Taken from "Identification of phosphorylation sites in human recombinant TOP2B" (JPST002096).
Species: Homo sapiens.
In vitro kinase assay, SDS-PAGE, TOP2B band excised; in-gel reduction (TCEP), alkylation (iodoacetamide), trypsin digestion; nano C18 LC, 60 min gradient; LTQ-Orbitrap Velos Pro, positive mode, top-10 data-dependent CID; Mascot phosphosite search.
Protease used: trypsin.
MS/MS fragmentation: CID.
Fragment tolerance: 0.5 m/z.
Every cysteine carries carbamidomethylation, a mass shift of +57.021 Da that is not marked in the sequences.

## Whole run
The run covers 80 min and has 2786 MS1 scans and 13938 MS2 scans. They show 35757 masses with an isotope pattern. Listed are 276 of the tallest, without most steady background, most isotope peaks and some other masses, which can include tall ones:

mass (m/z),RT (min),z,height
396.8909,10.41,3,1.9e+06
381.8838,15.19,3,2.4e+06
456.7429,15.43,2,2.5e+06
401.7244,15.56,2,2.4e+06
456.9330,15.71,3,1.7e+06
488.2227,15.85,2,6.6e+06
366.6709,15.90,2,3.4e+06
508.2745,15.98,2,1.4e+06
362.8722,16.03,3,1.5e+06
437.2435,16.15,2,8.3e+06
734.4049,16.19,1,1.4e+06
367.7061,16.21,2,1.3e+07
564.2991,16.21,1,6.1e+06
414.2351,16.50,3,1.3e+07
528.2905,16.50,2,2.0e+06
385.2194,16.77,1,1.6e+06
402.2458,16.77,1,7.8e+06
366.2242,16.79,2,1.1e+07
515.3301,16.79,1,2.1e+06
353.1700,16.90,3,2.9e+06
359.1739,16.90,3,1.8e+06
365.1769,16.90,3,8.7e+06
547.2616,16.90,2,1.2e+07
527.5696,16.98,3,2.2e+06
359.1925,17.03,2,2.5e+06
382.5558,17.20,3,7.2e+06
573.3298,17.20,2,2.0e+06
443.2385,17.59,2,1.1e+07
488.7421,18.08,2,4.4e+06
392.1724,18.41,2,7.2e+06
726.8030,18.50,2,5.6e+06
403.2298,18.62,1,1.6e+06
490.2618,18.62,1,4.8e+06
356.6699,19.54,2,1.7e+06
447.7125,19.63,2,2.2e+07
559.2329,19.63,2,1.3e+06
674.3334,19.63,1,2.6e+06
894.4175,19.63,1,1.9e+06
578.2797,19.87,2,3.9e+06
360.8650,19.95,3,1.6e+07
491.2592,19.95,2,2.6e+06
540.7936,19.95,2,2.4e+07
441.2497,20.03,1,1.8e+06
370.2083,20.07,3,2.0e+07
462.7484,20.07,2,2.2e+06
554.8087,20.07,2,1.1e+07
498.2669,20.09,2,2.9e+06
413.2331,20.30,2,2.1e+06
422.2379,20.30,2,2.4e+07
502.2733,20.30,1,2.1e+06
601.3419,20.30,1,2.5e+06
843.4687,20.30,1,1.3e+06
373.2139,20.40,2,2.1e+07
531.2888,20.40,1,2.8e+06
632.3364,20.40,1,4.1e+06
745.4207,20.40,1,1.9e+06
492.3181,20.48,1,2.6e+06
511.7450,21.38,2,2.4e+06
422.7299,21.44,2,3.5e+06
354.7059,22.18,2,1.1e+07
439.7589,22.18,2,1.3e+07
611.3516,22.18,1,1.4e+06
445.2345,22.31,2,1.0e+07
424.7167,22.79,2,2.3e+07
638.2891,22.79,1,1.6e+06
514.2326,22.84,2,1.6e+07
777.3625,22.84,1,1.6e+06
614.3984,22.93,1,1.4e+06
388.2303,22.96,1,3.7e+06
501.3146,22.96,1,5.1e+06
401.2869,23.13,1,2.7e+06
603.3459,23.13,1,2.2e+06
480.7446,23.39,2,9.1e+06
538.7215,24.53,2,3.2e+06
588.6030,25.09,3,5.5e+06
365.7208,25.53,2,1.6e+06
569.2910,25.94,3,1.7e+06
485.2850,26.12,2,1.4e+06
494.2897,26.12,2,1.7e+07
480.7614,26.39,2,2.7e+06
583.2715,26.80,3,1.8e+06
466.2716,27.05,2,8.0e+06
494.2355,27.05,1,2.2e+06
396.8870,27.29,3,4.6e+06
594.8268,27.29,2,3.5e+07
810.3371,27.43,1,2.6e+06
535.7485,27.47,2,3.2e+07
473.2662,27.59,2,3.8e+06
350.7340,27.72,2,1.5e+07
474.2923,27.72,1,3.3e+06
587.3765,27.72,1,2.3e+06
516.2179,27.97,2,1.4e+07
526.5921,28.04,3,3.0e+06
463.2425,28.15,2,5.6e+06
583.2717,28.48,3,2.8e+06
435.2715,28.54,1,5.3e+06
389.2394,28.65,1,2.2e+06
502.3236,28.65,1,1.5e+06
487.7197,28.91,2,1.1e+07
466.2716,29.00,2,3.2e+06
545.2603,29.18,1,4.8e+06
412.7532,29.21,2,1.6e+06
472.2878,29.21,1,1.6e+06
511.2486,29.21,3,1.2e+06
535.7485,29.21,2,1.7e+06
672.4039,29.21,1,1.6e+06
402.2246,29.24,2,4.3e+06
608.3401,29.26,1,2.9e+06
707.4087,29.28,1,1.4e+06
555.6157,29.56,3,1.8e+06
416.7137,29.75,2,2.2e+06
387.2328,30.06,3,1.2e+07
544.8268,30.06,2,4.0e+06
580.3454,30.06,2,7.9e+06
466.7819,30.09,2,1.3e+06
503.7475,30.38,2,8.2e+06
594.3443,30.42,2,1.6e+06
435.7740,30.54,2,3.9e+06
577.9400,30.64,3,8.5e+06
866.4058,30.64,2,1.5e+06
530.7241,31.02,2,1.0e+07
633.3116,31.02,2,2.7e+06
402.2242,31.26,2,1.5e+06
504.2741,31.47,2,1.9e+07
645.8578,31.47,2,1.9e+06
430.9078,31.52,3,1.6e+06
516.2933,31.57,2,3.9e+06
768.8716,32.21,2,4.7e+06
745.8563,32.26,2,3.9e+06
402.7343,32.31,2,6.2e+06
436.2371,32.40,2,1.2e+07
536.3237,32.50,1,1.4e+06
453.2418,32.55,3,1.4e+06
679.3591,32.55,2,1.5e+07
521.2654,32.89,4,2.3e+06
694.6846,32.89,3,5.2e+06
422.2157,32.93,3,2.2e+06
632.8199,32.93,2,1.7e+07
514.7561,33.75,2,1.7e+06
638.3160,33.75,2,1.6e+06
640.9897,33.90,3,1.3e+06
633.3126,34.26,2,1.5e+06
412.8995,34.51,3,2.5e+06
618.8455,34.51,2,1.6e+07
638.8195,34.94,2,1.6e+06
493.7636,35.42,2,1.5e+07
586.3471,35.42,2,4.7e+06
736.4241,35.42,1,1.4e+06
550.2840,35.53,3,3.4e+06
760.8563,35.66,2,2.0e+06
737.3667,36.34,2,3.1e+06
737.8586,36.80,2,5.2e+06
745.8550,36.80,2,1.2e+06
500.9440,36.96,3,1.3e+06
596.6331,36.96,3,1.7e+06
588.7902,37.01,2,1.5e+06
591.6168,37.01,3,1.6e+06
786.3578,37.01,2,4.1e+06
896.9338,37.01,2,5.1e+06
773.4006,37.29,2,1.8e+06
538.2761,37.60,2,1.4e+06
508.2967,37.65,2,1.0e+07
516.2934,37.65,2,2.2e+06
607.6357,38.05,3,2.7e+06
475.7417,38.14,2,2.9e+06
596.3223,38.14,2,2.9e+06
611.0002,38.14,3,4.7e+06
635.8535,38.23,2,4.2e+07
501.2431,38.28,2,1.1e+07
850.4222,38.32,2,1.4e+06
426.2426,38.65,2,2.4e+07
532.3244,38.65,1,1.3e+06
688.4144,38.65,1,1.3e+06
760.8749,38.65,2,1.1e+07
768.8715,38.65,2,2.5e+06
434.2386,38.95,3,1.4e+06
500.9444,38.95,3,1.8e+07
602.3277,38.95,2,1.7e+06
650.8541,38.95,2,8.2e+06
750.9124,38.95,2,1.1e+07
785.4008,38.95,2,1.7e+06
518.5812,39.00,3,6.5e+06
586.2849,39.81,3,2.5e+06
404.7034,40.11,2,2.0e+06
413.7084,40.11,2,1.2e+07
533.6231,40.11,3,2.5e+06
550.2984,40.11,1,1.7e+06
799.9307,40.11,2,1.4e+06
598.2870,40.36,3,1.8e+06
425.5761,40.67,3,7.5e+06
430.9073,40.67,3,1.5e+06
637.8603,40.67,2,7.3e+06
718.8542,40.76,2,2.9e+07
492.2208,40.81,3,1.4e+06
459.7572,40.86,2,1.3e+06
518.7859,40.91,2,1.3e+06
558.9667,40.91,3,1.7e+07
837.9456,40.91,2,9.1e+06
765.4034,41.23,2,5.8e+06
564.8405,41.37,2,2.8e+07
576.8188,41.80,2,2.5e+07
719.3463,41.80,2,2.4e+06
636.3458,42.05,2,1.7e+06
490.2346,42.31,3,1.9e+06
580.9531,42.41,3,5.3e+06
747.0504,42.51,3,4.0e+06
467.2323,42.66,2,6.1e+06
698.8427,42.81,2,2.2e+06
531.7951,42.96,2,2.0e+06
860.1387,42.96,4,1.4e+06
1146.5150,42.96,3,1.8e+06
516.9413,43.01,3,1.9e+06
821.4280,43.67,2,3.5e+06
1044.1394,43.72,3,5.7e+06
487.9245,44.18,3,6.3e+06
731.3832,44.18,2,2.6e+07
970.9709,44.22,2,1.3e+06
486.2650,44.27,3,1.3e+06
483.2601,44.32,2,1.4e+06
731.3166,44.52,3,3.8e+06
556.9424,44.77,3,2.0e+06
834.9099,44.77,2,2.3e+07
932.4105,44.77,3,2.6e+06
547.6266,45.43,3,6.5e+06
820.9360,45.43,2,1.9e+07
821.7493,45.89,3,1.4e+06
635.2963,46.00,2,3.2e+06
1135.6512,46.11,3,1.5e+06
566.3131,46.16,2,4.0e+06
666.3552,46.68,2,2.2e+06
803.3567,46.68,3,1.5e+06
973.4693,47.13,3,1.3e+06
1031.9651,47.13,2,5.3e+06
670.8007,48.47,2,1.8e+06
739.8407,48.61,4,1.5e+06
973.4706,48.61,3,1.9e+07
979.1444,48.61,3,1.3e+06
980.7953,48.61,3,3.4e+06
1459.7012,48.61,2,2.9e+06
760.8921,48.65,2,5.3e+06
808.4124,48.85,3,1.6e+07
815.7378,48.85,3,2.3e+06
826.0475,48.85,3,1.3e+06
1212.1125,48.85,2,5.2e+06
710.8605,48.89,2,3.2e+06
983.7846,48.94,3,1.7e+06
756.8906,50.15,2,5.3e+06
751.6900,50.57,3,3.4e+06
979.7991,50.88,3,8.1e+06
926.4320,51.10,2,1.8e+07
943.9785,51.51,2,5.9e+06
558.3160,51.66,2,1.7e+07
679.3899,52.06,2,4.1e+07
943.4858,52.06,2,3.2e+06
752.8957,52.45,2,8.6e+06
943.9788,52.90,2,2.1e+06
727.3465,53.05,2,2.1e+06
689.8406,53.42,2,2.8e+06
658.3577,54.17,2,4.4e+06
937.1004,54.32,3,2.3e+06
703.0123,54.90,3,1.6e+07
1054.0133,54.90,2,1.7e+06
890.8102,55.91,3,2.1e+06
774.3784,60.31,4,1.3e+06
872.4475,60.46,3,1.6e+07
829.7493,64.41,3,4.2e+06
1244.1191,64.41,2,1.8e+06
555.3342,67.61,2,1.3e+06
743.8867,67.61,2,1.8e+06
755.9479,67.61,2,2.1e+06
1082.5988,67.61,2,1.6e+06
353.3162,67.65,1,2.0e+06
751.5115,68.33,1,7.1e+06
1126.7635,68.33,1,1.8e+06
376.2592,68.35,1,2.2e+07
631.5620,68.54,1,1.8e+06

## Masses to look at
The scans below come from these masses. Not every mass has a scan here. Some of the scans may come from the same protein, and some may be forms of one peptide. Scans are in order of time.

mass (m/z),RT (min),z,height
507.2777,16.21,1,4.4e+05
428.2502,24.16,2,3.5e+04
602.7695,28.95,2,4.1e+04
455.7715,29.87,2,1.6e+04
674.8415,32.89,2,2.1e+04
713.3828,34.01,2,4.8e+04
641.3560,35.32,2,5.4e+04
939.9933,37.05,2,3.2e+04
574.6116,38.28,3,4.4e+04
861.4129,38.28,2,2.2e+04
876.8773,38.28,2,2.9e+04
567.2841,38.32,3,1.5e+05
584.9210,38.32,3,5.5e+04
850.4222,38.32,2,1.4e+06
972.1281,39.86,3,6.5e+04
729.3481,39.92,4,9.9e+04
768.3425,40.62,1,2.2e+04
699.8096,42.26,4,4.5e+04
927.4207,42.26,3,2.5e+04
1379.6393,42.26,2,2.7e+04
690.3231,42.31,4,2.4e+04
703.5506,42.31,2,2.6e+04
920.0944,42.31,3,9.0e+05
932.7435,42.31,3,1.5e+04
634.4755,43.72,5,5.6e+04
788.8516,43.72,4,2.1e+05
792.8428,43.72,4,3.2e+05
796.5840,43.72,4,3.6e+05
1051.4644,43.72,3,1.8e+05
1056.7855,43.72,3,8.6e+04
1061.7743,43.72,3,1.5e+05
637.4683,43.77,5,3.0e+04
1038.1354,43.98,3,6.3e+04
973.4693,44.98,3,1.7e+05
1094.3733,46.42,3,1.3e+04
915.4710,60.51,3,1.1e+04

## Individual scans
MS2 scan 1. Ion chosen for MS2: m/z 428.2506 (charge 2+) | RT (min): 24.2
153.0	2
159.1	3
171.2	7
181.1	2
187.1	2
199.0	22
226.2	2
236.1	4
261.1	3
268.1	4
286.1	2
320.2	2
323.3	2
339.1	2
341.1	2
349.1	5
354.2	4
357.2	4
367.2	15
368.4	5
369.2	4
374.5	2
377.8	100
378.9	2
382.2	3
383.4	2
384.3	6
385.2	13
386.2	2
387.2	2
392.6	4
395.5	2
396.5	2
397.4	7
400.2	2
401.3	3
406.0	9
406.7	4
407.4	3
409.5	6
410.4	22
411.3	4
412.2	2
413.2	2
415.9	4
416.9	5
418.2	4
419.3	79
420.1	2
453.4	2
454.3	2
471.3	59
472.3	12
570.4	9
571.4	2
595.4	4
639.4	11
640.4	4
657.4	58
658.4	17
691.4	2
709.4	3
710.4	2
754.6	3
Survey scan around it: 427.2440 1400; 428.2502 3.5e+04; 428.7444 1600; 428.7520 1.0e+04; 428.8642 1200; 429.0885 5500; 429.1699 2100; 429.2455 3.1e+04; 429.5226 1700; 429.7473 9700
ID: TPSVPINK (99%)
Protein: DNA topoisomerase 2-beta (TOP2B, Q02880)
Identified fragments: a2+ at 171.2, b2+ at 199.0, y2+ at 261.1, b3-H2O+ at 268.1, b3+ at 286.1, b4-H2O+ at 367.2, y7++ at 377.8, b4+ at 385.2, b4+ M+1 at 386.2, precursor-H2O++ at 419.3, y4+ at 471.3, y4+ M+1 at 472.3, y5+ at 570.4, y5+ M+1 at 571.4, b6+ at 595.4, y6-H2O+ at 639.4, y6+ at 657.4, y6+ M+1 at 658.4, b7-H2O+ at 691.4, b7+ at 709.4

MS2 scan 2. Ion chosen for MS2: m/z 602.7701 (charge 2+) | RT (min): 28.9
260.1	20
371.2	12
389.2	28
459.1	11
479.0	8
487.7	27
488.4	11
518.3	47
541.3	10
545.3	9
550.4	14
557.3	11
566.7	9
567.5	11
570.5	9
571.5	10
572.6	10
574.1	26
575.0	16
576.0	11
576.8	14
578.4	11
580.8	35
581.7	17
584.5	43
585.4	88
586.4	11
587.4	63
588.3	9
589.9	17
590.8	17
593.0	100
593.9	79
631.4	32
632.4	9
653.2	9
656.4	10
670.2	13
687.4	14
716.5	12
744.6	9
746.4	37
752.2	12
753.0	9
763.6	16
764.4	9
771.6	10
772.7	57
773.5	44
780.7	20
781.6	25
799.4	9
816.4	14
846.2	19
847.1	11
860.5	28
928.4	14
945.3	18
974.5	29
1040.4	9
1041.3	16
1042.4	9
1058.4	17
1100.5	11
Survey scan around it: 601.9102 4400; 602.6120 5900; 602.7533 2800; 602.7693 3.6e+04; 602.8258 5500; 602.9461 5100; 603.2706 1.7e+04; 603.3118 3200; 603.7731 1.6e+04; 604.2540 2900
ID: DDNNDLEELK (99%)
Protein: DNA topoisomerase 2-beta (TOP2B, Q02880)
Identified fragments: y2+ at 260.1, y3-H2O+ at 371.2, y3+ at 389.2, b4+ at 459.1, y8++ at 487.7, y4+ at 518.3, y9++ at 545.3, b5+ at 574.1, y5+ at 631.4, y5+ M+1 at 632.4, b6-NH3+ at 670.2, b6+ at 687.4, y6+ at 746.4, b7+ at 816.4, y7+ at 860.5, b8+ at 945.3, y8+ at 974.5, b9-H2O+ at 1040.4, b9-NH3+ at 1041.3, b9-NH3+ M+1 at 1042.4, b9+ at 1058.4

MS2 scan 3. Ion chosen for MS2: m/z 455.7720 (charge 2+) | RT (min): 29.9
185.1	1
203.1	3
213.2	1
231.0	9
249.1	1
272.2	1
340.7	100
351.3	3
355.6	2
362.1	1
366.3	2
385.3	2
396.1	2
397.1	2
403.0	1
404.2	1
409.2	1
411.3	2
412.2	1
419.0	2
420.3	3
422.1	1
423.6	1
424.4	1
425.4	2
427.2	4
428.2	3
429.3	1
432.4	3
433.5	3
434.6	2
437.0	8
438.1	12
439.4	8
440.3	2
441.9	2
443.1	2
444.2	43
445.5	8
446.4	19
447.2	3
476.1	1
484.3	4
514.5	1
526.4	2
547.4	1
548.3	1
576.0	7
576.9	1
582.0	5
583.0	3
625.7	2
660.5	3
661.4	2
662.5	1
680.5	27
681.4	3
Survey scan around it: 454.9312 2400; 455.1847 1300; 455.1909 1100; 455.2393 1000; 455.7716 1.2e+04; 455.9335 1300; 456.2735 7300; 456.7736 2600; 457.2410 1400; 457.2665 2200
ID: TEPVVIPR (98%)
Protein: DNA topoisomerase 2-beta (TOP2B, Q02880)
Identified fragments: a2+ at 203.1, b2+ at 231.0, y6++ at 340.7, y3+ at 385.3, b4+ at 427.2, precursor-H2O++ at 446.4, y4+ at 484.3, y6+ at 680.5, y6+ M+1 at 681.4

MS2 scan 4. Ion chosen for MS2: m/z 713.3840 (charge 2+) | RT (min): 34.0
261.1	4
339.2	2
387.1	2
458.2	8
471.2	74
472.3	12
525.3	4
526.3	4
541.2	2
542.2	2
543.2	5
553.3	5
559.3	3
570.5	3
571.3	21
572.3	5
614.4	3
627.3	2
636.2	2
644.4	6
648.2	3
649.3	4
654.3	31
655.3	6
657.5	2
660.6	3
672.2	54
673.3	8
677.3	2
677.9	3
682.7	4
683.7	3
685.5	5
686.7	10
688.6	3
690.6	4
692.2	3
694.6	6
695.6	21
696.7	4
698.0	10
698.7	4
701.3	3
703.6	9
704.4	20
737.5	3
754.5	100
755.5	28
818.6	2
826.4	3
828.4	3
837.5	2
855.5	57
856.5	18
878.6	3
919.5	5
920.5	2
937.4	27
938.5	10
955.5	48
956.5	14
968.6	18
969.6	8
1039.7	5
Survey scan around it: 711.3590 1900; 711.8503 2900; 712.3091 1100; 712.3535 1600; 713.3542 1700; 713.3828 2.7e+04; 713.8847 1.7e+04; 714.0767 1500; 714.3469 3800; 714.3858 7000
Relative to scan 1, the neutral mass is about 570.27 Da heavier. The peaks in common include that scan's y2+, y4+, y5+ and y6+. Moved by the same mass: scan 1's b4+ to 955.5 (b10+ here).
ID: AGEEALTPSVPINK (99%)
Protein: DNA topoisomerase 2-beta (TOP2B, Q02880)
Identified fragments: y2+ at 261.1, b4+ at 387.1, b5+ at 458.2, y4+ at 471.2, y4+ M+1 at 472.3, a6+ at 543.2, y5+ at 570.5, b6+ at 571.3, b6+ M+1 at 572.3, y12++ at 649.3, b7-H2O+ at 654.3, b7-H2O+ M+1 at 655.3, y6+ at 657.5, b7+ at 672.2, b7+ M+1 at 673.3, precursor-H2O++ at 704.4, y7-NH3+ at 737.5, y7+ at 754.5, y7+ M+1 at 755.5, a9+ at 828.4, y8-H2O+ at 837.5, y8+ at 855.5, b10-H2O+ at 937.4, b10-H2O+ M+1 at 938.5, b10+ at 955.5, b10+ M+1 at 956.5, y9+ at 968.6, y9+ M+1 at 969.6, y10+ at 1039.7

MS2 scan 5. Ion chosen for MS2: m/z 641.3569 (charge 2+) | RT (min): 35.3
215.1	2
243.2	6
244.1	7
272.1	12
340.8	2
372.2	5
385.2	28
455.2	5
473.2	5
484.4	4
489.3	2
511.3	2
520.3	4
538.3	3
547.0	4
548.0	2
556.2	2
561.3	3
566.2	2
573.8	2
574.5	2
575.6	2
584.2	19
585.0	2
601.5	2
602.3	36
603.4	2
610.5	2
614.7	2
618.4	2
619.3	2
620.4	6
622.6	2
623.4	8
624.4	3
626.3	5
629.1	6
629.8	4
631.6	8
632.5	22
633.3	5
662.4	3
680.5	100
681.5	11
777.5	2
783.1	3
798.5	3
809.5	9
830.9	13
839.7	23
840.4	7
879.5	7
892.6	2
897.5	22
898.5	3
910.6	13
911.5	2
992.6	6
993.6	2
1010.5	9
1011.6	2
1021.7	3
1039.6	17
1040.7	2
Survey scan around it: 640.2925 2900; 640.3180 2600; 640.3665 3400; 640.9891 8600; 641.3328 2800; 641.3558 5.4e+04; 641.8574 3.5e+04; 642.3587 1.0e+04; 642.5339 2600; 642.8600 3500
Relative to scan 3, the neutral mass is about 371.17 Da heavier. The peaks in common include that scan's y3+, y4+ and y6+. Shifted by that mass: that scan's b2+ to 602.3 (b5+ here), b4+ to 798.5 (b7+ here).
ID: LEETEPVVIPR (99%)
Protein: DNA topoisomerase 2-beta (TOP2B, Q02880)
Identified fragments: a2+ at 215.1, b2+ at 243.2, y2+ at 272.1, b3+ at 372.2, y3+ at 385.2, b4-H2O+ at 455.2, b4+ at 473.2, y4+ at 484.4, y9++ at 520.3, b5-H2O+ at 584.2, b5+ at 602.3, b5+ M+1 at 603.4, precursor-H2O++ at 632.5, y6-H2O+ at 662.4, y6+ at 680.5, y6+ M+1 at 681.5, b7+ at 798.5, y7+ at 809.5, b8-H2O+ at 879.5, y8-H2O+ at 892.6, b8+ at 897.5, b8+ M+1 at 898.5, y8+ at 910.6, y8+ M+1 at 911.5, b9-H2O+ at 992.6, b9-H2O+ M+1 at 993.6, b9+ at 1010.5, b9+ M+1 at 1011.6, y9-H2O+ at 1021.7, y9+ at 1039.6, y9+ M+1 at 1040.7

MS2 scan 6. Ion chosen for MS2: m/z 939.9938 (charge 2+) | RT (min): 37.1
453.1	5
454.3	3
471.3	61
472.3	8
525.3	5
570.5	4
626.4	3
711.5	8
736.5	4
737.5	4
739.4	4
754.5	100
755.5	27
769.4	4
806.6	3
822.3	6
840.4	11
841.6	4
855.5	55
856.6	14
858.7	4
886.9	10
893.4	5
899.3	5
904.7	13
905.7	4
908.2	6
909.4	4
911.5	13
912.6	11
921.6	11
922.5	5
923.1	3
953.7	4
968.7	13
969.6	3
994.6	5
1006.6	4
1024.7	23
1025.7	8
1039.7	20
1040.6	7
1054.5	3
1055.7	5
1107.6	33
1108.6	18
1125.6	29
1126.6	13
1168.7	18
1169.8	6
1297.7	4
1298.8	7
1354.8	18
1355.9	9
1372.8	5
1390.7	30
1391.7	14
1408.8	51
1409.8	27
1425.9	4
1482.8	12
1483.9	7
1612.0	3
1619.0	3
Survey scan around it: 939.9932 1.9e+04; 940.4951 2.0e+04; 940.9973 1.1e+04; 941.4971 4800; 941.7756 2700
Against scan 4, this peptide measures about 453.22 Da heavier. The peaks in common include that scan's y4+, y5+, y7+, y8+, y9+ and y10+. Moved by the same mass: that scan's b4+ to 840.4 (b9+ here), b5+ to 911.5 (b10+ here), b6+ to 1024.7 (b11+ here), b7+ to 1125.6 (b12+ here), b10+ to 1408.8 (b15+ here).
ID: APVEGAGEEALTPSVPINK (99%)
Protein: DNA topoisomerase 2-beta (TOP2B, Q02880)
Identified fragments: y4+ at 471.3, y4+ M+1 at 472.3, b6+ at 525.3, y5+ at 570.5, b8+ at 711.5, y7-H2O+ at 736.5, y7-NH3+ at 737.5, y7+ at 754.5, y7+ M+1 at 755.5, y16++ at 806.6, b9+ at 840.4, b9+ M+1 at 841.6, y8+ at 855.5, y8+ M+1 at 856.6, b10-H2O+ at 893.4, y18++ at 904.7, b10+ at 911.5, y9+ at 968.7, y9+ M+1 at 969.6, b11-H2O+ at 1006.6, b11+ at 1024.7, b11+ M+1 at 1025.7, y10+ at 1039.7, y10+ M+1 at 1040.6, b12-H2O+ at 1107.6, b12-H2O+ M+1 at 1108.6, b12+ at 1125.6, b12+ M+1 at 1126.6, y11+ at 1168.7, y11+ M+1 at 1169.8, y12+ at 1297.7, y13+ at 1354.8, y13+ M+1 at 1355.9, b15-H2O+ at 1390.7, b15-H2O+ M+1 at 1391.7, b15+ at 1408.8, b15+ M+1 at 1409.8, y14+ at 1425.9, y15+ at 1482.8, y15+ M+1 at 1483.9, y16+ at 1612.0, b17+ at 1619.0

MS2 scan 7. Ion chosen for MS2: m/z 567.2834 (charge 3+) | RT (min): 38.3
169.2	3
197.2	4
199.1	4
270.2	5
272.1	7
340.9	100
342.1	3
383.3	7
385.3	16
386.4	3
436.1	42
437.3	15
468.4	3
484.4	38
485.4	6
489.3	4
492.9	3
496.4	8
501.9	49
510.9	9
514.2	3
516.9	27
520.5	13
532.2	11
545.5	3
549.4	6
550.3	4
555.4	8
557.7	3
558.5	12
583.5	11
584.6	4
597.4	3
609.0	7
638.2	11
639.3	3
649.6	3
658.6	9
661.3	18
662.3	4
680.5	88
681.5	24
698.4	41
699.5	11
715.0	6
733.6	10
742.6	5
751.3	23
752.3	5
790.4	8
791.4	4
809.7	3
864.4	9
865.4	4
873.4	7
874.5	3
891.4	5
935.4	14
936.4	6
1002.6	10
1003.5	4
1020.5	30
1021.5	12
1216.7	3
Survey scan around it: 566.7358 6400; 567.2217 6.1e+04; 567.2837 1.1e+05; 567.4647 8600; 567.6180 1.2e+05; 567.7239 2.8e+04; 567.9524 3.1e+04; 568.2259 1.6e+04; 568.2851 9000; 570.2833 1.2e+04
Relative to scan 5, the neutral mass is about 418.13 Da heavier. The peaks in common include scan 5's y2+, y3+, y4+, y6+, y7+ and y9++. Moved by the same mass: that scan's b2+ to 661.3 (b6+ here), b3+ to 790.4 (b7+ here), b4+ to 891.4 (b8+ here), b5+ to 1020.5 (b9+ here), b7+ to 1216.7 (b11+ here).
ID: SESDLEETEPVVIPR (99%)
Protein: DNA topoisomerase 2-beta (TOP2B, Q02880)
Identified fragments: b2-H2O+ at 199.1, y2+ at 272.1, y6++ at 340.9, y3+ at 385.3, y3+ M+1 at 386.4, y4+ at 484.4, y4+ M+1 at 485.4, b9-H2O++ at 501.9, b9++ at 510.9, b5-H2O+ at 514.2, y9++ at 520.5, b5+ at 532.2, y5+ at 583.5, y5+ M+1 at 584.6, b11++ at 609.0, b12++ at 658.6, b6+ at 661.3, b6+ M+1 at 662.3, y6+ at 680.5, y6+ M+1 at 681.5, y12++ at 698.4, b13++ at 715.0, y13-H2O++ at 733.6, y13++ at 742.6, b7+ at 790.4, b7+ M+1 at 791.4, y7+ at 809.7, b8-H2O+ at 873.4, b8-H2O+ M+1 at 874.5, b8+ at 891.4, b9+ at 1020.5, b9+ M+1 at 1021.5, b11+ at 1216.7

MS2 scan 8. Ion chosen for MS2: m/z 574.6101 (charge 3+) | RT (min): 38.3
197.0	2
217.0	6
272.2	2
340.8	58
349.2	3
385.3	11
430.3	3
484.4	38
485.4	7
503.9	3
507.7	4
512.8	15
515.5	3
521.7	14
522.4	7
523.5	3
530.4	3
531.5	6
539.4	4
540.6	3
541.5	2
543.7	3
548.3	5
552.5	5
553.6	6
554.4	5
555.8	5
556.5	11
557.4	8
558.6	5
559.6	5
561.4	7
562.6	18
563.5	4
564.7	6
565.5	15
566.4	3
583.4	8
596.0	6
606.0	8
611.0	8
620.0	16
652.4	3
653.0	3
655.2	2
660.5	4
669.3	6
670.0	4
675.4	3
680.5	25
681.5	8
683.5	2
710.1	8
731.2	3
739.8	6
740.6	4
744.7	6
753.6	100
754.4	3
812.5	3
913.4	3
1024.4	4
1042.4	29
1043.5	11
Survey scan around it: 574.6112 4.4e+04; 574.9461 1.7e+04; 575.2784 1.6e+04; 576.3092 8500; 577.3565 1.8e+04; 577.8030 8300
Relative to scan 7, this peptide measures about 21.98 Da heavier. The peaks in common include scan 7's y2+, y3+, y4+, y5+, y6+ and y6++. Shifted by that mass, divided by the ion's charge: scan 7's b7+ to 812.5, b8+ to 913.4, b9+ to 1042.4, b9++ to 521.7, b11++ to 620.0.
ID: SESDLEETEPVVIPR plus a sodium ion in place of a proton (+21.982 Da), site not determined (90%)
Protein: DNA topoisomerase 2-beta (TOP2B, Q02880)
Identified fragments: b2+ at 217.0, y2+ at 272.2, y6++ at 340.8, y3+ at 385.3, y4+ at 484.4, y4+ M+1 at 485.4, b9-H2O++ at 512.8, b9++ at 521.7, y5-H2O+ at 565.5, y5+ at 583.4, b11-H2O++ at 611.0, b11++ at 620.0, b12++ at 669.3, y6+ at 680.5, y6+ M+1 at 681.5, y12++ at 710.1, y13++ at 753.6, b7+ at 812.5, b8+ at 913.4, b9-H2O+ at 1024.4, b9+ at 1042.4, b9+ M+1 at 1043.5

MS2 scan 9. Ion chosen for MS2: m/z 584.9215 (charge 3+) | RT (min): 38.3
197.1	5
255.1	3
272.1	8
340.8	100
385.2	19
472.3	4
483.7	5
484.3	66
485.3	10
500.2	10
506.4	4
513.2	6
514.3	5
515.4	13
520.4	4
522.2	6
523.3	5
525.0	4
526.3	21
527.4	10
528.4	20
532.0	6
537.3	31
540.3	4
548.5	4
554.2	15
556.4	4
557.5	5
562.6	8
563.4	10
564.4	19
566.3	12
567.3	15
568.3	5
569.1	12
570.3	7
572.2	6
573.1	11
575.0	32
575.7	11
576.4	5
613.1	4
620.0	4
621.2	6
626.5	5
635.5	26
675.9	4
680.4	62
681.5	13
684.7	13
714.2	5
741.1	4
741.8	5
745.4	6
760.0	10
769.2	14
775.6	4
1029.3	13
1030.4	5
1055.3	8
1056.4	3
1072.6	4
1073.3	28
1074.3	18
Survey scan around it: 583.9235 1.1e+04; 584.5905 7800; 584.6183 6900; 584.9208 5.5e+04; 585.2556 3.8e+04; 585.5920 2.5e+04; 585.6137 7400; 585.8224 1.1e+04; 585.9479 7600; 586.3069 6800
Relative to scan 7, the neutral mass is about 52.91 Da heavier. Recurring here: that scan's y2+, y3+, y4+, y6+, y6++ and y9++. Shifted by that mass, divided by the ion's charge: scan 7's b6+ to 714.2, b9+ to 1073.3, b9++ to 537.3, b11++ to 635.5, b12++ to 684.7.
ID: SESDLEETEPVVIPR and an iron(III) ion in place of three protons (+52.911 Da), position not fixed by the fragments (90%)
Protein: DNA topoisomerase 2-beta (TOP2B, Q02880)
Identified fragments: y2-NH3+ at 255.1, y2+ at 272.1, y6++ at 340.8, y3+ at 385.2, y4+ at 484.3, y4+ M+1 at 485.3, y9++ at 520.4, b9-H2O++ at 528.4, b9++ at 537.3, y5-NH3+ at 566.3, b11++ at 635.5, y6+ at 680.4, y6+ M+1 at 681.5, b12++ at 684.7, b6+ at 714.2, y13-H2O++ at 760.0, y13++ at 769.2, b9-H2O+ at 1055.3, b9-H2O+ M+1 at 1056.4, b9+ at 1073.3, b9+ M+1 at 1074.3

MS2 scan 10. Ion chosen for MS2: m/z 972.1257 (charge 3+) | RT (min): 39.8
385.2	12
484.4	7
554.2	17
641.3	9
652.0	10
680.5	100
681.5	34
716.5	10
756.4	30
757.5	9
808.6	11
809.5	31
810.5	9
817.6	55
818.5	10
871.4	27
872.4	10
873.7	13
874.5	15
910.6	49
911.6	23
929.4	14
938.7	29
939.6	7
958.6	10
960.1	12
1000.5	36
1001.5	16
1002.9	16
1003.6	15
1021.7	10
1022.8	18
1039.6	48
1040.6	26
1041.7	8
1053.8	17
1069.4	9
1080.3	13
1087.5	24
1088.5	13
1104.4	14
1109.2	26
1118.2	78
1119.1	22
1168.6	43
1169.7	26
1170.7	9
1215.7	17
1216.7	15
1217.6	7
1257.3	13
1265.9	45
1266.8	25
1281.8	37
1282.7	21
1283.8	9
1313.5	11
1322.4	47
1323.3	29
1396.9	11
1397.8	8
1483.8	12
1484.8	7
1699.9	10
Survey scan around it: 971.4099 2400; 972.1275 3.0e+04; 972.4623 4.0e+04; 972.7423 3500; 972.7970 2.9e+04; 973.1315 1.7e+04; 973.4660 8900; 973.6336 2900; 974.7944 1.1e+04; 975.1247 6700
Against scan 7, the neutral mass is about 1214.53 Da heavier. The peaks in common include that scan's y3+, y4+, y6+ and y7+. Shifted by that mass, divided by the ion's charge: that scan's b9++ to 1118.2 (b19++ here), b12++ to 1265.9 (b22++ here), b13++ to 1322.4 (b23++ here).
ID: RNPWSDDESKSESDLEETEPVVIPR (99%)
Protein: DNA topoisomerase 2-beta (TOP2B, Q02880)
Identified fragments: y3+ at 385.2, y4+ at 484.4, b4+ at 554.2, b5+ at 641.3, b11++ at 652.0, y6+ at 680.5, y6+ M+1 at 681.5, b12++ at 716.5, b6+ at 756.4, b6+ M+1 at 757.5, b14-H2O++ at 808.6, y7+ at 809.5, y7+ M+1 at 810.5, b14++ at 817.6, b7+ at 871.4, b7+ M+1 at 872.4, y8+ at 910.6, y8+ M+1 at 911.6, b16-H2O++ at 929.4, b16++ at 938.7, b8+ at 1000.5, b8+ M+1 at 1001.5, b17++ at 1002.9, y9-H2O+ at 1021.7, y18++ at 1022.8, y9+ at 1039.6, y9+ M+1 at 1040.6, b18++ at 1053.8, b9-H2O+ at 1069.4, y19++ at 1080.3, b9+ at 1087.5, b9+ M+1 at 1088.5, b19-H2O++ at 1109.2, b19++ at 1118.2, y10+ at 1168.6, y10+ M+1 at 1169.7, b10+ at 1215.7, b10+ M+1 at 1216.7, b22++ at 1265.9, y11+ at 1281.8, y11+ M+1 at 1282.7, b23++ at 1322.4, y12+ at 1396.9, y12+ M+1 at 1397.8, y13+ at 1483.8, y13+ M+1 at 1484.8, y15+ at 1699.9

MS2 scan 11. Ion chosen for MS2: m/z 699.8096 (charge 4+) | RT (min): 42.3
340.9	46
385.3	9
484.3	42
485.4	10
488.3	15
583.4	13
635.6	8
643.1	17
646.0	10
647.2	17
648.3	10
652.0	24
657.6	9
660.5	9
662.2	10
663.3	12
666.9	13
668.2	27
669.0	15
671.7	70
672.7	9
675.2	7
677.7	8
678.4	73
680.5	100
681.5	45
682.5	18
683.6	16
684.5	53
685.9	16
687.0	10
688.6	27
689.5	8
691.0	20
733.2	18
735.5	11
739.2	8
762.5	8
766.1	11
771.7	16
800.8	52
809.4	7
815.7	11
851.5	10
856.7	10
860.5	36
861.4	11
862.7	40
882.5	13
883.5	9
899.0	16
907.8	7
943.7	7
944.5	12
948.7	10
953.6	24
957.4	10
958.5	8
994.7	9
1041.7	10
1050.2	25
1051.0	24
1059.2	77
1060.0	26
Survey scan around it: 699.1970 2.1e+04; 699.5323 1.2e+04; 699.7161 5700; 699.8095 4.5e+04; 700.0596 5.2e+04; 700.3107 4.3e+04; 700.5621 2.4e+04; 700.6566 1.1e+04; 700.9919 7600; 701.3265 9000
Relative to scan 10, this peptide measures about 118.15 Da lighter. Recurring here: that scan's y3+, y4+, y6+ and y7+. Moved by the same mass, divided by the ion's charge: that scan's b17++ to 943.7 (b16++ here), b18++ to 994.7 (b17++ here), b19++ to 1059.2 (b18++ here).
ID: NPWSDDESKSESDLEETEPVVIPR and a calcium ion in place of two protons (+37.947 Da), position not fixed by the fragments (90%)
Protein: DNA topoisomerase 2-beta (TOP2B, Q02880)
Identified fragments: y6++ at 340.9, y3+ at 385.3, y4+ at 484.3, y5+ at 583.4, y11++ at 660.5, y6+ at 680.5, y6+ M+1 at 681.5, y19+++ at 733.2, b13++ at 739.2, y21+++ at 800.8, y7+ at 809.4, b15-H2O++ at 851.5, b15++ at 860.5, y22+++ at 862.7, b16++ at 943.7, b17++ at 994.7, y18++ at 1041.7, b18++ at 1059.2

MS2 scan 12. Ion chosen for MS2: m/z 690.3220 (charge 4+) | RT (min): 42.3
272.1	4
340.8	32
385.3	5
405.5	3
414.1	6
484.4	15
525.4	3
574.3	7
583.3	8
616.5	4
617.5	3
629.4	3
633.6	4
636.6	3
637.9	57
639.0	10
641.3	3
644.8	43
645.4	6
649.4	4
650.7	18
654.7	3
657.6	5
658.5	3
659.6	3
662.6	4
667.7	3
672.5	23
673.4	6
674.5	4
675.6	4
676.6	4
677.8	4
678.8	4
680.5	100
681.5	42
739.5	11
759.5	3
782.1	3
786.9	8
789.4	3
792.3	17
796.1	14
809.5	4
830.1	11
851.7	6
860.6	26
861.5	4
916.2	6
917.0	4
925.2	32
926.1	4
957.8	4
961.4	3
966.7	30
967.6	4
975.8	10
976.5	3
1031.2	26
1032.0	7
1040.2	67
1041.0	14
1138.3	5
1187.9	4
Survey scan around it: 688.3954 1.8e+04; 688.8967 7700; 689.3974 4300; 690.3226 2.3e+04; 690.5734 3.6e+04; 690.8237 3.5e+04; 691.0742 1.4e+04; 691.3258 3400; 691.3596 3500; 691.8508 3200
Compared with scan 11, this peptide measures about 37.95 Da lighter. The peaks in common include that scan's b13++, b15++, y3+, y4+, y6+, y6++ and y7+. Moved by the same mass, divided by the ion's charge: that scan's b16++ to 925.2, b17++ to 975.8, b18++ to 1040.2.
ID: NPWSDDESKSESDLEETEPVVIPR (99%)
Protein: DNA topoisomerase 2-beta (TOP2B, Q02880)
Identified fragments: y2+ at 272.1, y6++ at 340.8, y3+ at 385.3, y4+ at 484.4, y6+ at 680.5, y6+ M+1 at 681.5, b13++ at 739.5, b14-H2O++ at 786.9, b14++ at 796.1, y7+ at 809.5, b15++ at 860.6, b16++ at 925.2, b17-H2O++ at 966.7, b17++ at 975.8, b18-H2O++ at 1031.2, b18++ at 1040.2

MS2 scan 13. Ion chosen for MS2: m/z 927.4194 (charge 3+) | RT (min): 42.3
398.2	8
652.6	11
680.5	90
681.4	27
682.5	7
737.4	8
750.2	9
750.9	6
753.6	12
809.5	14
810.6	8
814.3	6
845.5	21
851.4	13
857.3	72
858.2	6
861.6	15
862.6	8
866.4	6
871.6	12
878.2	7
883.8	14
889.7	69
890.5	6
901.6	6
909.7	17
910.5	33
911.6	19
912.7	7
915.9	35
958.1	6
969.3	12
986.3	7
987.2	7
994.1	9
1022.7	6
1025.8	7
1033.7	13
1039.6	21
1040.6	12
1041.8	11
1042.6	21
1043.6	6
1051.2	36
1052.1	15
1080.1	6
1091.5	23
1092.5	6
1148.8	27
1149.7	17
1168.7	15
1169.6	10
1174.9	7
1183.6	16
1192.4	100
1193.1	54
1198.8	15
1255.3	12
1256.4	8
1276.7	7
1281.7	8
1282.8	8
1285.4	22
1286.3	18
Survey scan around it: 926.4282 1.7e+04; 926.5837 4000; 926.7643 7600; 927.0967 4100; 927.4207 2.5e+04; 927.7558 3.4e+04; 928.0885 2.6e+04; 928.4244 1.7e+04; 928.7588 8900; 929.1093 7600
Compared with scan 12, the neutral mass is about 21.98 Da heavier. The peaks in common include that scan's y6+ and y7+. Moved by the same mass, divided by the ion's charge: that scan's b13++ to 750.2, b15++ to 871.6, b18++ to 1051.2.
ID: NPWSDDESKSESDLEETEPVVIPR plus a sodium ion in place of a proton (+21.982 Da), site not determined (90%)
Protein: DNA topoisomerase 2-beta (TOP2B, Q02880)
Identified fragments: b3+ at 398.2, y6+ at 680.5, y6+ M+1 at 681.4, b13++ at 750.2, y13++ at 753.6, y7+ at 809.5, y7+ M+1 at 810.6, y22+++ at 857.3, y15++ at 861.6, b15++ at 871.6, y23+++ at 889.7, y8+ at 910.5, y8+ M+1 at 911.6, y17++ at 969.3, y18++ at 1033.7, y9+ at 1039.6, y9+ M+1 at 1040.6, b18++ at 1051.2, y19++ at 1091.5, y20++ or b20++ at 1148.8, y10+ at 1168.7, y10+ M+1 at 1169.6, y21++ at 1192.4, b21++ at 1198.8, b22++ at 1255.3, y11+ at 1281.7, y11+ M+1 at 1282.8, y22++ at 1285.4

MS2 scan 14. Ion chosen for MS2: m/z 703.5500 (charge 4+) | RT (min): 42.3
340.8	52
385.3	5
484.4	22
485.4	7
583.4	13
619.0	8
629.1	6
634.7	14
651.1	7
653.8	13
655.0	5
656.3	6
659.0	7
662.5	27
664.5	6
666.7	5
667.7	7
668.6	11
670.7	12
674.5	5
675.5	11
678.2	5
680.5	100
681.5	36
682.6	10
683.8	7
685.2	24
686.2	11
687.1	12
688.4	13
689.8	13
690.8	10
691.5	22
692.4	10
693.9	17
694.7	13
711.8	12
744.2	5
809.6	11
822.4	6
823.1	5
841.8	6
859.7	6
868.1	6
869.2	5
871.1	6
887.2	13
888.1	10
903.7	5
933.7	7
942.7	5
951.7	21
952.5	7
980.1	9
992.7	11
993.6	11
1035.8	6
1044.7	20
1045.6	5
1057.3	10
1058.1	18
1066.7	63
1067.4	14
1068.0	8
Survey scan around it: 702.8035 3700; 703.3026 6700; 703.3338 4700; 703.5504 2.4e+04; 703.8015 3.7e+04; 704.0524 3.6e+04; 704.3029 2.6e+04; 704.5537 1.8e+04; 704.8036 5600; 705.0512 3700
ID: none found

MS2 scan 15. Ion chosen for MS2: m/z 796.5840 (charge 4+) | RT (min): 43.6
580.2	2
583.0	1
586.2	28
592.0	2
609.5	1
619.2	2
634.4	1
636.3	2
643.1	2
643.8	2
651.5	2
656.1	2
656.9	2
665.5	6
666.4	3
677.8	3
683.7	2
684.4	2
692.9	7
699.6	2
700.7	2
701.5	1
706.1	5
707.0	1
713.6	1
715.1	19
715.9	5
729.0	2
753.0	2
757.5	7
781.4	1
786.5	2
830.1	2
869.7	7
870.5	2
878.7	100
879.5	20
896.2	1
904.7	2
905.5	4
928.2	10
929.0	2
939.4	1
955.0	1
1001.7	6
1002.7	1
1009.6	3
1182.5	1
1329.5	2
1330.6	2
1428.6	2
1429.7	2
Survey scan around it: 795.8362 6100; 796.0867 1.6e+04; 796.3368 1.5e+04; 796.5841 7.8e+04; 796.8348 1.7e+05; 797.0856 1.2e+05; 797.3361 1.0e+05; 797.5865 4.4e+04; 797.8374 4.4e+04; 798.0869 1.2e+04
ID: ASPITNDGEDEFVPSDGLDKDEYTFSPGK and an iron(III) ion in place of three protons (+52.911 Da), position not fixed by the fragments (90%)
Protein: DNA topoisomerase 2-beta (TOP2B, Q02880)
Identified fragments: y16+++ or y10++ at 586.2, y6+ at 636.3, b13++ at 715.1, y13++ at 729.0, y15++ at 830.1, y16++ at 878.7, y24+++ at 905.5, y17++ at 928.2, y18++ at 1001.7, b13+ at 1428.6, b13+ M+1 at 1429.7

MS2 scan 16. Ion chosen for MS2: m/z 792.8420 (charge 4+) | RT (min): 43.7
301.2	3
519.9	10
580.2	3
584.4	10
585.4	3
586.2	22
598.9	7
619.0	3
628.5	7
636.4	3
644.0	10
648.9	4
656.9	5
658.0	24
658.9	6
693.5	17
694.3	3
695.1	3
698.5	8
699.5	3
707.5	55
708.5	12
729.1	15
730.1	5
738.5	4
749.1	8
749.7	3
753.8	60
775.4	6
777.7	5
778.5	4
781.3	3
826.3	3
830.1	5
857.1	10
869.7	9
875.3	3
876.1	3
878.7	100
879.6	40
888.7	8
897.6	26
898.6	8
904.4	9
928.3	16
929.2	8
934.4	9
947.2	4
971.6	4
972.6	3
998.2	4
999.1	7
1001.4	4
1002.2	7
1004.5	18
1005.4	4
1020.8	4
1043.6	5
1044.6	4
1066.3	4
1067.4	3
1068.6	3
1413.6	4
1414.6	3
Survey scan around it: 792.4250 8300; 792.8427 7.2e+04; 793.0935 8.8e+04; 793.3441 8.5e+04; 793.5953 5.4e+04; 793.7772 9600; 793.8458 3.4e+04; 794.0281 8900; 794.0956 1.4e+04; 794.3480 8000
Against scan 15, the neutral mass is about 14.97 Da lighter. Shared peaks include scan 15's y6+, y13++, y15++, y16++ and y18++. Moved by the same mass, divided by the ion's charge: scan 15's b13+ to 1413.6, b13++ to 707.5.
ID: ASPITNDGEDEFVPSDGLDKDEYTFSPGK plus a calcium ion in place of two protons (+37.947 Da), site not determined (90%)
Protein: DNA topoisomerase 2-beta (TOP2B, Q02880)
Identified fragments: y3+ at 301.2, b10++ at 519.9, b6+ or b11++ at 584.4, y16+++ or y10++ at 586.2, y6+ at 636.4, y11++ at 644.0, b12++ at 658.0, b13++ at 707.5, y13++ at 729.1, y7-H2O+ at 781.3, y15++ at 830.1, b16++ at 857.1, y16-H2O++ or y16-NH3++ at 869.7, y16++ at 878.7, y8+ or y17++ at 928.3, y25+++ at 934.4, y18++ at 1001.4, y27+++ at 1004.5, y9+ at 1043.6, y19++ at 1066.3, b13+ at 1413.6, b13+ M+1 at 1414.6

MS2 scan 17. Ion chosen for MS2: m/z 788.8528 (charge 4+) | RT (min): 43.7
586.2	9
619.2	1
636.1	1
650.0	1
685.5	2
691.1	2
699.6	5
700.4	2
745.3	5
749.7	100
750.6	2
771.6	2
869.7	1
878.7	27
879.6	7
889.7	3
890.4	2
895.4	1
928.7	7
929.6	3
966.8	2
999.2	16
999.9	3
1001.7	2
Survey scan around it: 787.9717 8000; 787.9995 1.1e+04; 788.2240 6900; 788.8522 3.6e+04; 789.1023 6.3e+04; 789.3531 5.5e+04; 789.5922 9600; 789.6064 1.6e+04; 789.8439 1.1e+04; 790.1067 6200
ID: ASPITNDGEDEFVPSDGLDKDEYTFSPGK, carrying a sodium ion in place of a proton (+21.982 Da) at an undetermined site (40%)
Protein: DNA topoisomerase 2-beta (TOP2B, Q02880), if the peptide is right
Identified fragments: y16+++ at 586.2, b7+ at 699.6, b7+ M+1 at 700.4, y20+++ at 749.7, y16++ at 878.7, y26+++ at 966.8, y27+++ at 999.2

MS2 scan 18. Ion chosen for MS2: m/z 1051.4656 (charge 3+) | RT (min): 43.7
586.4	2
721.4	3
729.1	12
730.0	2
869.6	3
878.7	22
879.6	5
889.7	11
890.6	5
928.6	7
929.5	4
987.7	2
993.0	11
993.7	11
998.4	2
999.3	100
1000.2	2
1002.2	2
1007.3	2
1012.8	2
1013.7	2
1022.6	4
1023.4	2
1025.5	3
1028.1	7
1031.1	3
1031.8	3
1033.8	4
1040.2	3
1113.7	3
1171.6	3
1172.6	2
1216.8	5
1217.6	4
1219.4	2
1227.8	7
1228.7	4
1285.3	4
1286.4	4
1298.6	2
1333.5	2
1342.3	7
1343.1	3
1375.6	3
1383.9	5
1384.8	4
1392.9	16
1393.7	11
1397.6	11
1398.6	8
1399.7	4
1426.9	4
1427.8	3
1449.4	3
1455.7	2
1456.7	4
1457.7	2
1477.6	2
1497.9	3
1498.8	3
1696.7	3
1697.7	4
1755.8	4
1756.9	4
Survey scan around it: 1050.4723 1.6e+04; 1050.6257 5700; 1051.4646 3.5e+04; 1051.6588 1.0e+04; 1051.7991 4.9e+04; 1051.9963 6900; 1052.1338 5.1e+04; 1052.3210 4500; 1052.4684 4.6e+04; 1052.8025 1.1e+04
Compared with scan 16, this peptide measures about 15.96 Da lighter. The peaks in common include scan 16's y13++ and y16++. Shifted by that mass: that scan's b13+ to 1397.6.
ID: ASPITNDGEDEFVPSDGLDKDEYTFSPGK + a sodium ion in place of a proton (+21.982 Da) (site open) (90%)
Protein: DNA topoisomerase 2-beta (TOP2B, Q02880)
Identified fragments: y13++ at 729.1, y16++ at 878.7, y8+ at 928.6, y8+ M+1 at 929.5, b10+ at 1022.6, b10+ M+1 at 1023.4, y9-H2O+ at 1025.5, y10+ at 1171.6, y10+ M+1 at 1172.6, y22++ at 1227.8, y23++ at 1285.3, b12+ at 1298.6, y24++ at 1342.3, y25++ at 1392.9, b13+ at 1397.6, b13+ M+1 at 1398.6, b26++ at 1426.9, y26++ at 1449.4, y13+ at 1456.7, y13+ M+1 at 1457.7, y27++ at 1497.9, b16+ at 1696.7, b16+ M+1 at 1697.7, y16+ at 1755.8, y16+ M+1 at 1756.9

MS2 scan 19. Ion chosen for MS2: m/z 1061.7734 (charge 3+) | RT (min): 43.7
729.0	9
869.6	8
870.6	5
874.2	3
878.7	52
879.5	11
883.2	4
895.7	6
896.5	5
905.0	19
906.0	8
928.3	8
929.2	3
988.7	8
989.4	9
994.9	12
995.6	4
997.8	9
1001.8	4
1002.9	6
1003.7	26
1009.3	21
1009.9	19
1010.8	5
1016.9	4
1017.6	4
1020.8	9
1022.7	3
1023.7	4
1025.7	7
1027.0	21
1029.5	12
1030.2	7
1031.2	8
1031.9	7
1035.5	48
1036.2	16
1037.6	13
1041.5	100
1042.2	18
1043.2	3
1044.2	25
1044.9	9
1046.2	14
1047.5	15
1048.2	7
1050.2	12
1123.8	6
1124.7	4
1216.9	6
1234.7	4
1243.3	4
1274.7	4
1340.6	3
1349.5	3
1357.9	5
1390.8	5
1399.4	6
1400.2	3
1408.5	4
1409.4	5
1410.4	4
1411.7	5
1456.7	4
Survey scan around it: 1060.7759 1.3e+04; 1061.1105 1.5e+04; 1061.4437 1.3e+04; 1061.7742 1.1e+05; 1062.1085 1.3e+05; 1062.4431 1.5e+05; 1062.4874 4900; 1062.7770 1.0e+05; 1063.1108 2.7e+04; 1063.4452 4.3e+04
ID: ASPITNDGEDEFVPSDGLDKDEYTFSPGK with an iron(III) ion in place of three protons (+52.911 Da); the site is not settled (40%)
Protein: DNA topoisomerase 2-beta (TOP2B, Q02880), if the peptide is right
Identified fragments: y13++ at 729.0, y16++ at 878.7, y17++ or y8+ at 928.3, b19-H2O++ at 997.8, y27+++ at 1009.3, b10-H2O+ at 1035.5, b23++ at 1274.7, y13+ at 1456.7

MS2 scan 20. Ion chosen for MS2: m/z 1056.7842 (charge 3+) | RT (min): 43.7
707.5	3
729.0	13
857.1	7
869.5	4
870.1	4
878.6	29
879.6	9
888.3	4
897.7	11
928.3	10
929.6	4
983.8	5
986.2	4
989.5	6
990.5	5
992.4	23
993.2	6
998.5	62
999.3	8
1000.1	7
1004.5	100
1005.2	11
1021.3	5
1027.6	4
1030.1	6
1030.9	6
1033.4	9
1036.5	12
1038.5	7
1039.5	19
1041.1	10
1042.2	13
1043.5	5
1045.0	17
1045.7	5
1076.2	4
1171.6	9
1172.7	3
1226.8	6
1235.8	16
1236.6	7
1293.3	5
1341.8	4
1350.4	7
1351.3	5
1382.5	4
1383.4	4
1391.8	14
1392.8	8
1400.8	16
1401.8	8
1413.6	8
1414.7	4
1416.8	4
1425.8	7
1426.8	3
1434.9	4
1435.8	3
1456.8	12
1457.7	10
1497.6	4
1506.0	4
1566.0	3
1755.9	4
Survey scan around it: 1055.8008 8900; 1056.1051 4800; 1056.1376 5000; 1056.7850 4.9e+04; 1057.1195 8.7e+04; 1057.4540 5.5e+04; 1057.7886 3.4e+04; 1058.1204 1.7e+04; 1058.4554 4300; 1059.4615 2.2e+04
ID: ASPITNDGEDEFVPSDGLDKDEYTFSPGK, carrying a calcium ion in place of two protons (+37.947 Da) at an undetermined site (40%)
Protein: DNA topoisomerase 2-beta (TOP2B, Q02880), if the peptide is right
Identified fragments: y13++ at 729.0, y16++ at 878.6, y17++ or y8+ at 928.3, y18-H2O++ at 992.4, y27-H2O+++ at 998.5, y27+++ at 1004.5, y28+++ at 1033.4, b10+ at 1038.5, y9+ at 1043.5, y10+ at 1171.6, y10+ M+1 at 1172.7, y22++ at 1235.8, y23++ at 1293.3, y24++ at 1350.4, y25++ at 1400.8, b13+ at 1413.6, b13+ M+1 at 1414.7, b26++ at 1434.9, y13+ at 1456.8, y13+ M+1 at 1457.7, y16+ at 1755.9

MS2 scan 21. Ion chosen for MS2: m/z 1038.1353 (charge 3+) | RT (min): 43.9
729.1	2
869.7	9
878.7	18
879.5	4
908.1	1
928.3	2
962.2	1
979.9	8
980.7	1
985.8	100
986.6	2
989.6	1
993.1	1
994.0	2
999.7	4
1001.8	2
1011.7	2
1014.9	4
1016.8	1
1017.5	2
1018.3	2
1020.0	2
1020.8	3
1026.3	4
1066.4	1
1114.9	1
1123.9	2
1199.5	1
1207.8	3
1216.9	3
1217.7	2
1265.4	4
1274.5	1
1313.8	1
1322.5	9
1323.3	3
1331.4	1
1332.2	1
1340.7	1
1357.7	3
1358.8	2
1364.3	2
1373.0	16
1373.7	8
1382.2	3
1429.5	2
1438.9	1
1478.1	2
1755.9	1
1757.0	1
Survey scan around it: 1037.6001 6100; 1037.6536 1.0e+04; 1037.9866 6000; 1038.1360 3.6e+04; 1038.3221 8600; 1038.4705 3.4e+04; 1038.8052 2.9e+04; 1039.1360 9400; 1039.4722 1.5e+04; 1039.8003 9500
ID: not identified

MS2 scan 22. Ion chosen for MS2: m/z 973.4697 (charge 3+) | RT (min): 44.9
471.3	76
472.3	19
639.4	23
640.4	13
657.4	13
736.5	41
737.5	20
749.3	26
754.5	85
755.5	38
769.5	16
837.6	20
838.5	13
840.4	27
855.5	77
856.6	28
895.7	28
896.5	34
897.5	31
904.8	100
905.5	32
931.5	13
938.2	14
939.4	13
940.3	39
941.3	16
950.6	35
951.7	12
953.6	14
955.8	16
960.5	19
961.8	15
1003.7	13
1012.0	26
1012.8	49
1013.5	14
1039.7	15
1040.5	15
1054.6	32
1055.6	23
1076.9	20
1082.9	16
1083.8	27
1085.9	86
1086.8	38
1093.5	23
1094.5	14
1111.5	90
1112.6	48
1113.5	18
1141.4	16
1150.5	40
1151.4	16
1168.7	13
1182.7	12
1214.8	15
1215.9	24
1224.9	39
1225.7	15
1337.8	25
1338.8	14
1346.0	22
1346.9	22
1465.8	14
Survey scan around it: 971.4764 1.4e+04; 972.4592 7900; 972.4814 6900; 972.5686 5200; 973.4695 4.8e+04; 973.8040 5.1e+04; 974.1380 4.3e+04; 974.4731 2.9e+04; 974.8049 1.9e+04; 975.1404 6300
Compared with scan 6, this peptide measures about 1039.41 Da heavier. The peaks in common include that scan's y4+, y7+, y8+, y10+, y11+ and y18++.
ID: VEFDEEFSGAPVEGAGEEALTPSVPINK (90%)
Protein: DNA topoisomerase 2-beta (TOP2B, Q02880)
Identified fragments: y4+ at 471.3, y4+ M+1 at 472.3, y6-H2O+ at 639.4, y6+ at 657.4, y7-H2O+ at 736.5, b6+ at 749.3, y7+ at 754.5, y7+ M+1 at 755.5, y8+ at 855.5, y8+ M+1 at 856.6, b7+ at 896.5, y18++ at 904.8, y19++ or b18++ at 940.3, y9-H2O+ at 950.6, y9-H2O+ M+1 at 951.7, y21++ at 1012.0, y10+ at 1039.7, b21++ at 1082.9, y22++ at 1085.9, b10-H2O+ at 1093.5, b10-H2O+ M+1 at 1094.5, b10+ at 1111.5, b10+ M+1 at 1112.6, y23++ at 1150.5, y11+ at 1168.7, y24++ at 1214.8, b24++ at 1224.9, y26++ at 1346.0, y15-NH3+ at 1465.8

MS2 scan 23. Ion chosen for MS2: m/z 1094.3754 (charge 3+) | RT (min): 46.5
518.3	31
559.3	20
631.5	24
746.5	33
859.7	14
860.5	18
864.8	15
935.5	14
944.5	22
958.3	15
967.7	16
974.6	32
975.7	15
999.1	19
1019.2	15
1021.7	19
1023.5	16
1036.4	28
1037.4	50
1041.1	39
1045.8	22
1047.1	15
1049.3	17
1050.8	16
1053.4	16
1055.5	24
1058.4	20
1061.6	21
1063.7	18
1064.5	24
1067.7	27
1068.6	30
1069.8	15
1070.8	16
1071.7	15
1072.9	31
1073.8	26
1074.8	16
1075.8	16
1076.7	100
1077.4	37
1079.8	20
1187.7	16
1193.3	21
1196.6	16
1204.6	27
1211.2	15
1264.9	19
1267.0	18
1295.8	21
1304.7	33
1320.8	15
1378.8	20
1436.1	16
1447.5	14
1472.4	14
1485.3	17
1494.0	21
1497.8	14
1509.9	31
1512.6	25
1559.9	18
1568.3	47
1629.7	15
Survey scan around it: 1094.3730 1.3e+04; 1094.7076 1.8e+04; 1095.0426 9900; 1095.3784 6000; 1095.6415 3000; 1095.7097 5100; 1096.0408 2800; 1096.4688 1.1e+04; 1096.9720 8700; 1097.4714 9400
ID: YTFDFSEEEDDDADDDDDDNNDLEELK with an iron(III) ion in place of three protons (+52.911 Da) (unlocalised) (40%)
Protein: DNA topoisomerase 2-beta (TOP2B, Q02880), if the peptide is right
Identified fragments: y4+ at 518.3, y5+ at 631.5, y6+ at 746.5, y7+ at 860.5, y8+ at 974.6, y8+ M+1 at 975.7, y18++ at 1067.7, y20++ at 1196.6, y10+ at 1204.6, y22++ at 1304.7, y26++ at 1559.9, b26++ at 1568.3

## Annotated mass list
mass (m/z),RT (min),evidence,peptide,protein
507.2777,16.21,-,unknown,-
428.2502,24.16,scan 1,TPSVPINK,TOP2B
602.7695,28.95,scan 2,DDNNDLEELK,TOP2B
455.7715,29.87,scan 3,TEPVVIPR,TOP2B
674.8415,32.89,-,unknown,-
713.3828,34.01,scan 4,AGEEALTPSVPINK,TOP2B
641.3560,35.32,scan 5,LEETEPVVIPR,TOP2B
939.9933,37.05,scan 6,APVEGAGEEALTPSVPINK,TOP2B
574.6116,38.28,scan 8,SESDLEETEPVVIPR with a sodium ion in place of a proton (+21.982 Da); the site is not settled,TOP2B
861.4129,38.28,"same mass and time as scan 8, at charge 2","SESDLEETEPVVIPR plus a sodium ion in place of a proton (+21.982 Da), site not determined",TOP2B
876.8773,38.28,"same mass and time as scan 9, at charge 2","SESDLEETEPVVIPR and an iron(III) ion in place of three protons (+52.911 Da), position not fixed by the fragments",TOP2B
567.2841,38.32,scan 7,SESDLEETEPVVIPR,TOP2B
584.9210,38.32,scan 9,SESDLEETEPVVIPR with an iron(III) ion in place of three protons (+52.911 Da); the site is not settled,TOP2B
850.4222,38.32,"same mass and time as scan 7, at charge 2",SESDLEETEPVVIPR,TOP2B
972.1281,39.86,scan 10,RNPWSDDESKSESDLEETEPVVIPR,TOP2B
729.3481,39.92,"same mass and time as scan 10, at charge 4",RNPWSDDESKSESDLEETEPVVIPR,TOP2B
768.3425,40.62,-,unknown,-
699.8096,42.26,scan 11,NPWSDDESKSESDLEETEPVVIPR + a calcium ion in place of two protons (+37.947 Da) (site open),TOP2B
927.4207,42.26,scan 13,"NPWSDDESKSESDLEETEPVVIPR, carrying a sodium ion in place of a proton (+21.982 Da) at an undetermined site",TOP2B
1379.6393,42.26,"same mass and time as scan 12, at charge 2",NPWSDDESKSESDLEETEPVVIPR,TOP2B
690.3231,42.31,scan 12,NPWSDDESKSESDLEETEPVVIPR,TOP2B
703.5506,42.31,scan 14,unknown,-
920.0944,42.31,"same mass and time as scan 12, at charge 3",NPWSDDESKSESDLEETEPVVIPR,TOP2B
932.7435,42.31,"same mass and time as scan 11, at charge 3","NPWSDDESKSESDLEETEPVVIPR and a calcium ion in place of two protons (+37.947 Da), position not fixed by the fragments",TOP2B
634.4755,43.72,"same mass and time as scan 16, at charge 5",ASPITNDGEDEFVPSDGLDKDEYTFSPGK with a calcium ion in place of two protons (+37.947 Da) (unlocalised),TOP2B
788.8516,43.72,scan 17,ASPITNDGEDEFVPSDGLDKDEYTFSPGK with a sodium ion in place of a proton (+21.982 Da) (unlocalised) (only a guess),"TOP2B, if the peptide is right"
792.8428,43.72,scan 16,"ASPITNDGEDEFVPSDGLDKDEYTFSPGK plus a calcium ion in place of two protons (+37.947 Da), site not determined",TOP2B
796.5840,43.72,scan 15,"ASPITNDGEDEFVPSDGLDKDEYTFSPGK, carrying an iron(III) ion in place of three protons (+52.911 Da) at an undetermined site",TOP2B
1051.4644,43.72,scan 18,"ASPITNDGEDEFVPSDGLDKDEYTFSPGK, carrying a sodium ion in place of a proton (+21.982 Da) at an undetermined site",TOP2B
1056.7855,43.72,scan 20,ASPITNDGEDEFVPSDGLDKDEYTFSPGK with a calcium ion in place of two protons (+37.947 Da); the site is not settled (only a guess),"TOP2B, if the peptide is right"
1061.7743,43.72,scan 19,ASPITNDGEDEFVPSDGLDKDEYTFSPGK with an iron(III) ion in place of three protons (+52.911 Da) (unlocalised) (only a guess),"TOP2B, if the peptide is right"
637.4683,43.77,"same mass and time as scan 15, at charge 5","ASPITNDGEDEFVPSDGLDKDEYTFSPGK and an iron(III) ion in place of three protons (+52.911 Da), position not fixed by the fragments",TOP2B
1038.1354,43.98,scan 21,unknown,-
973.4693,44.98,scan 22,VEFDEEFSGAPVEGAGEEALTPSVPINK,TOP2B
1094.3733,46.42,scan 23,"YTFDFSEEEDDDADDDDDDNNDLEELK plus an iron(III) ion in place of three protons (+52.911 Da), site not determined (only a guess)","TOP2B, if the peptide is right"
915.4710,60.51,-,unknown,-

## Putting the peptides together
- Scans 1, 2, 3, 4, 5, 6, 7, 8, 9, 10, 11, 12, 13, 15, 16, 18 and 22: 11 peptides of DNA topoisomerase 2-beta (TOP2B, Q02880). These scans cover residues 1272-1299, 1332-1356, 1387-1396 and 1399-1427 of its 1626 residues. Scans 17, 19, 20 and 23 may belong here too.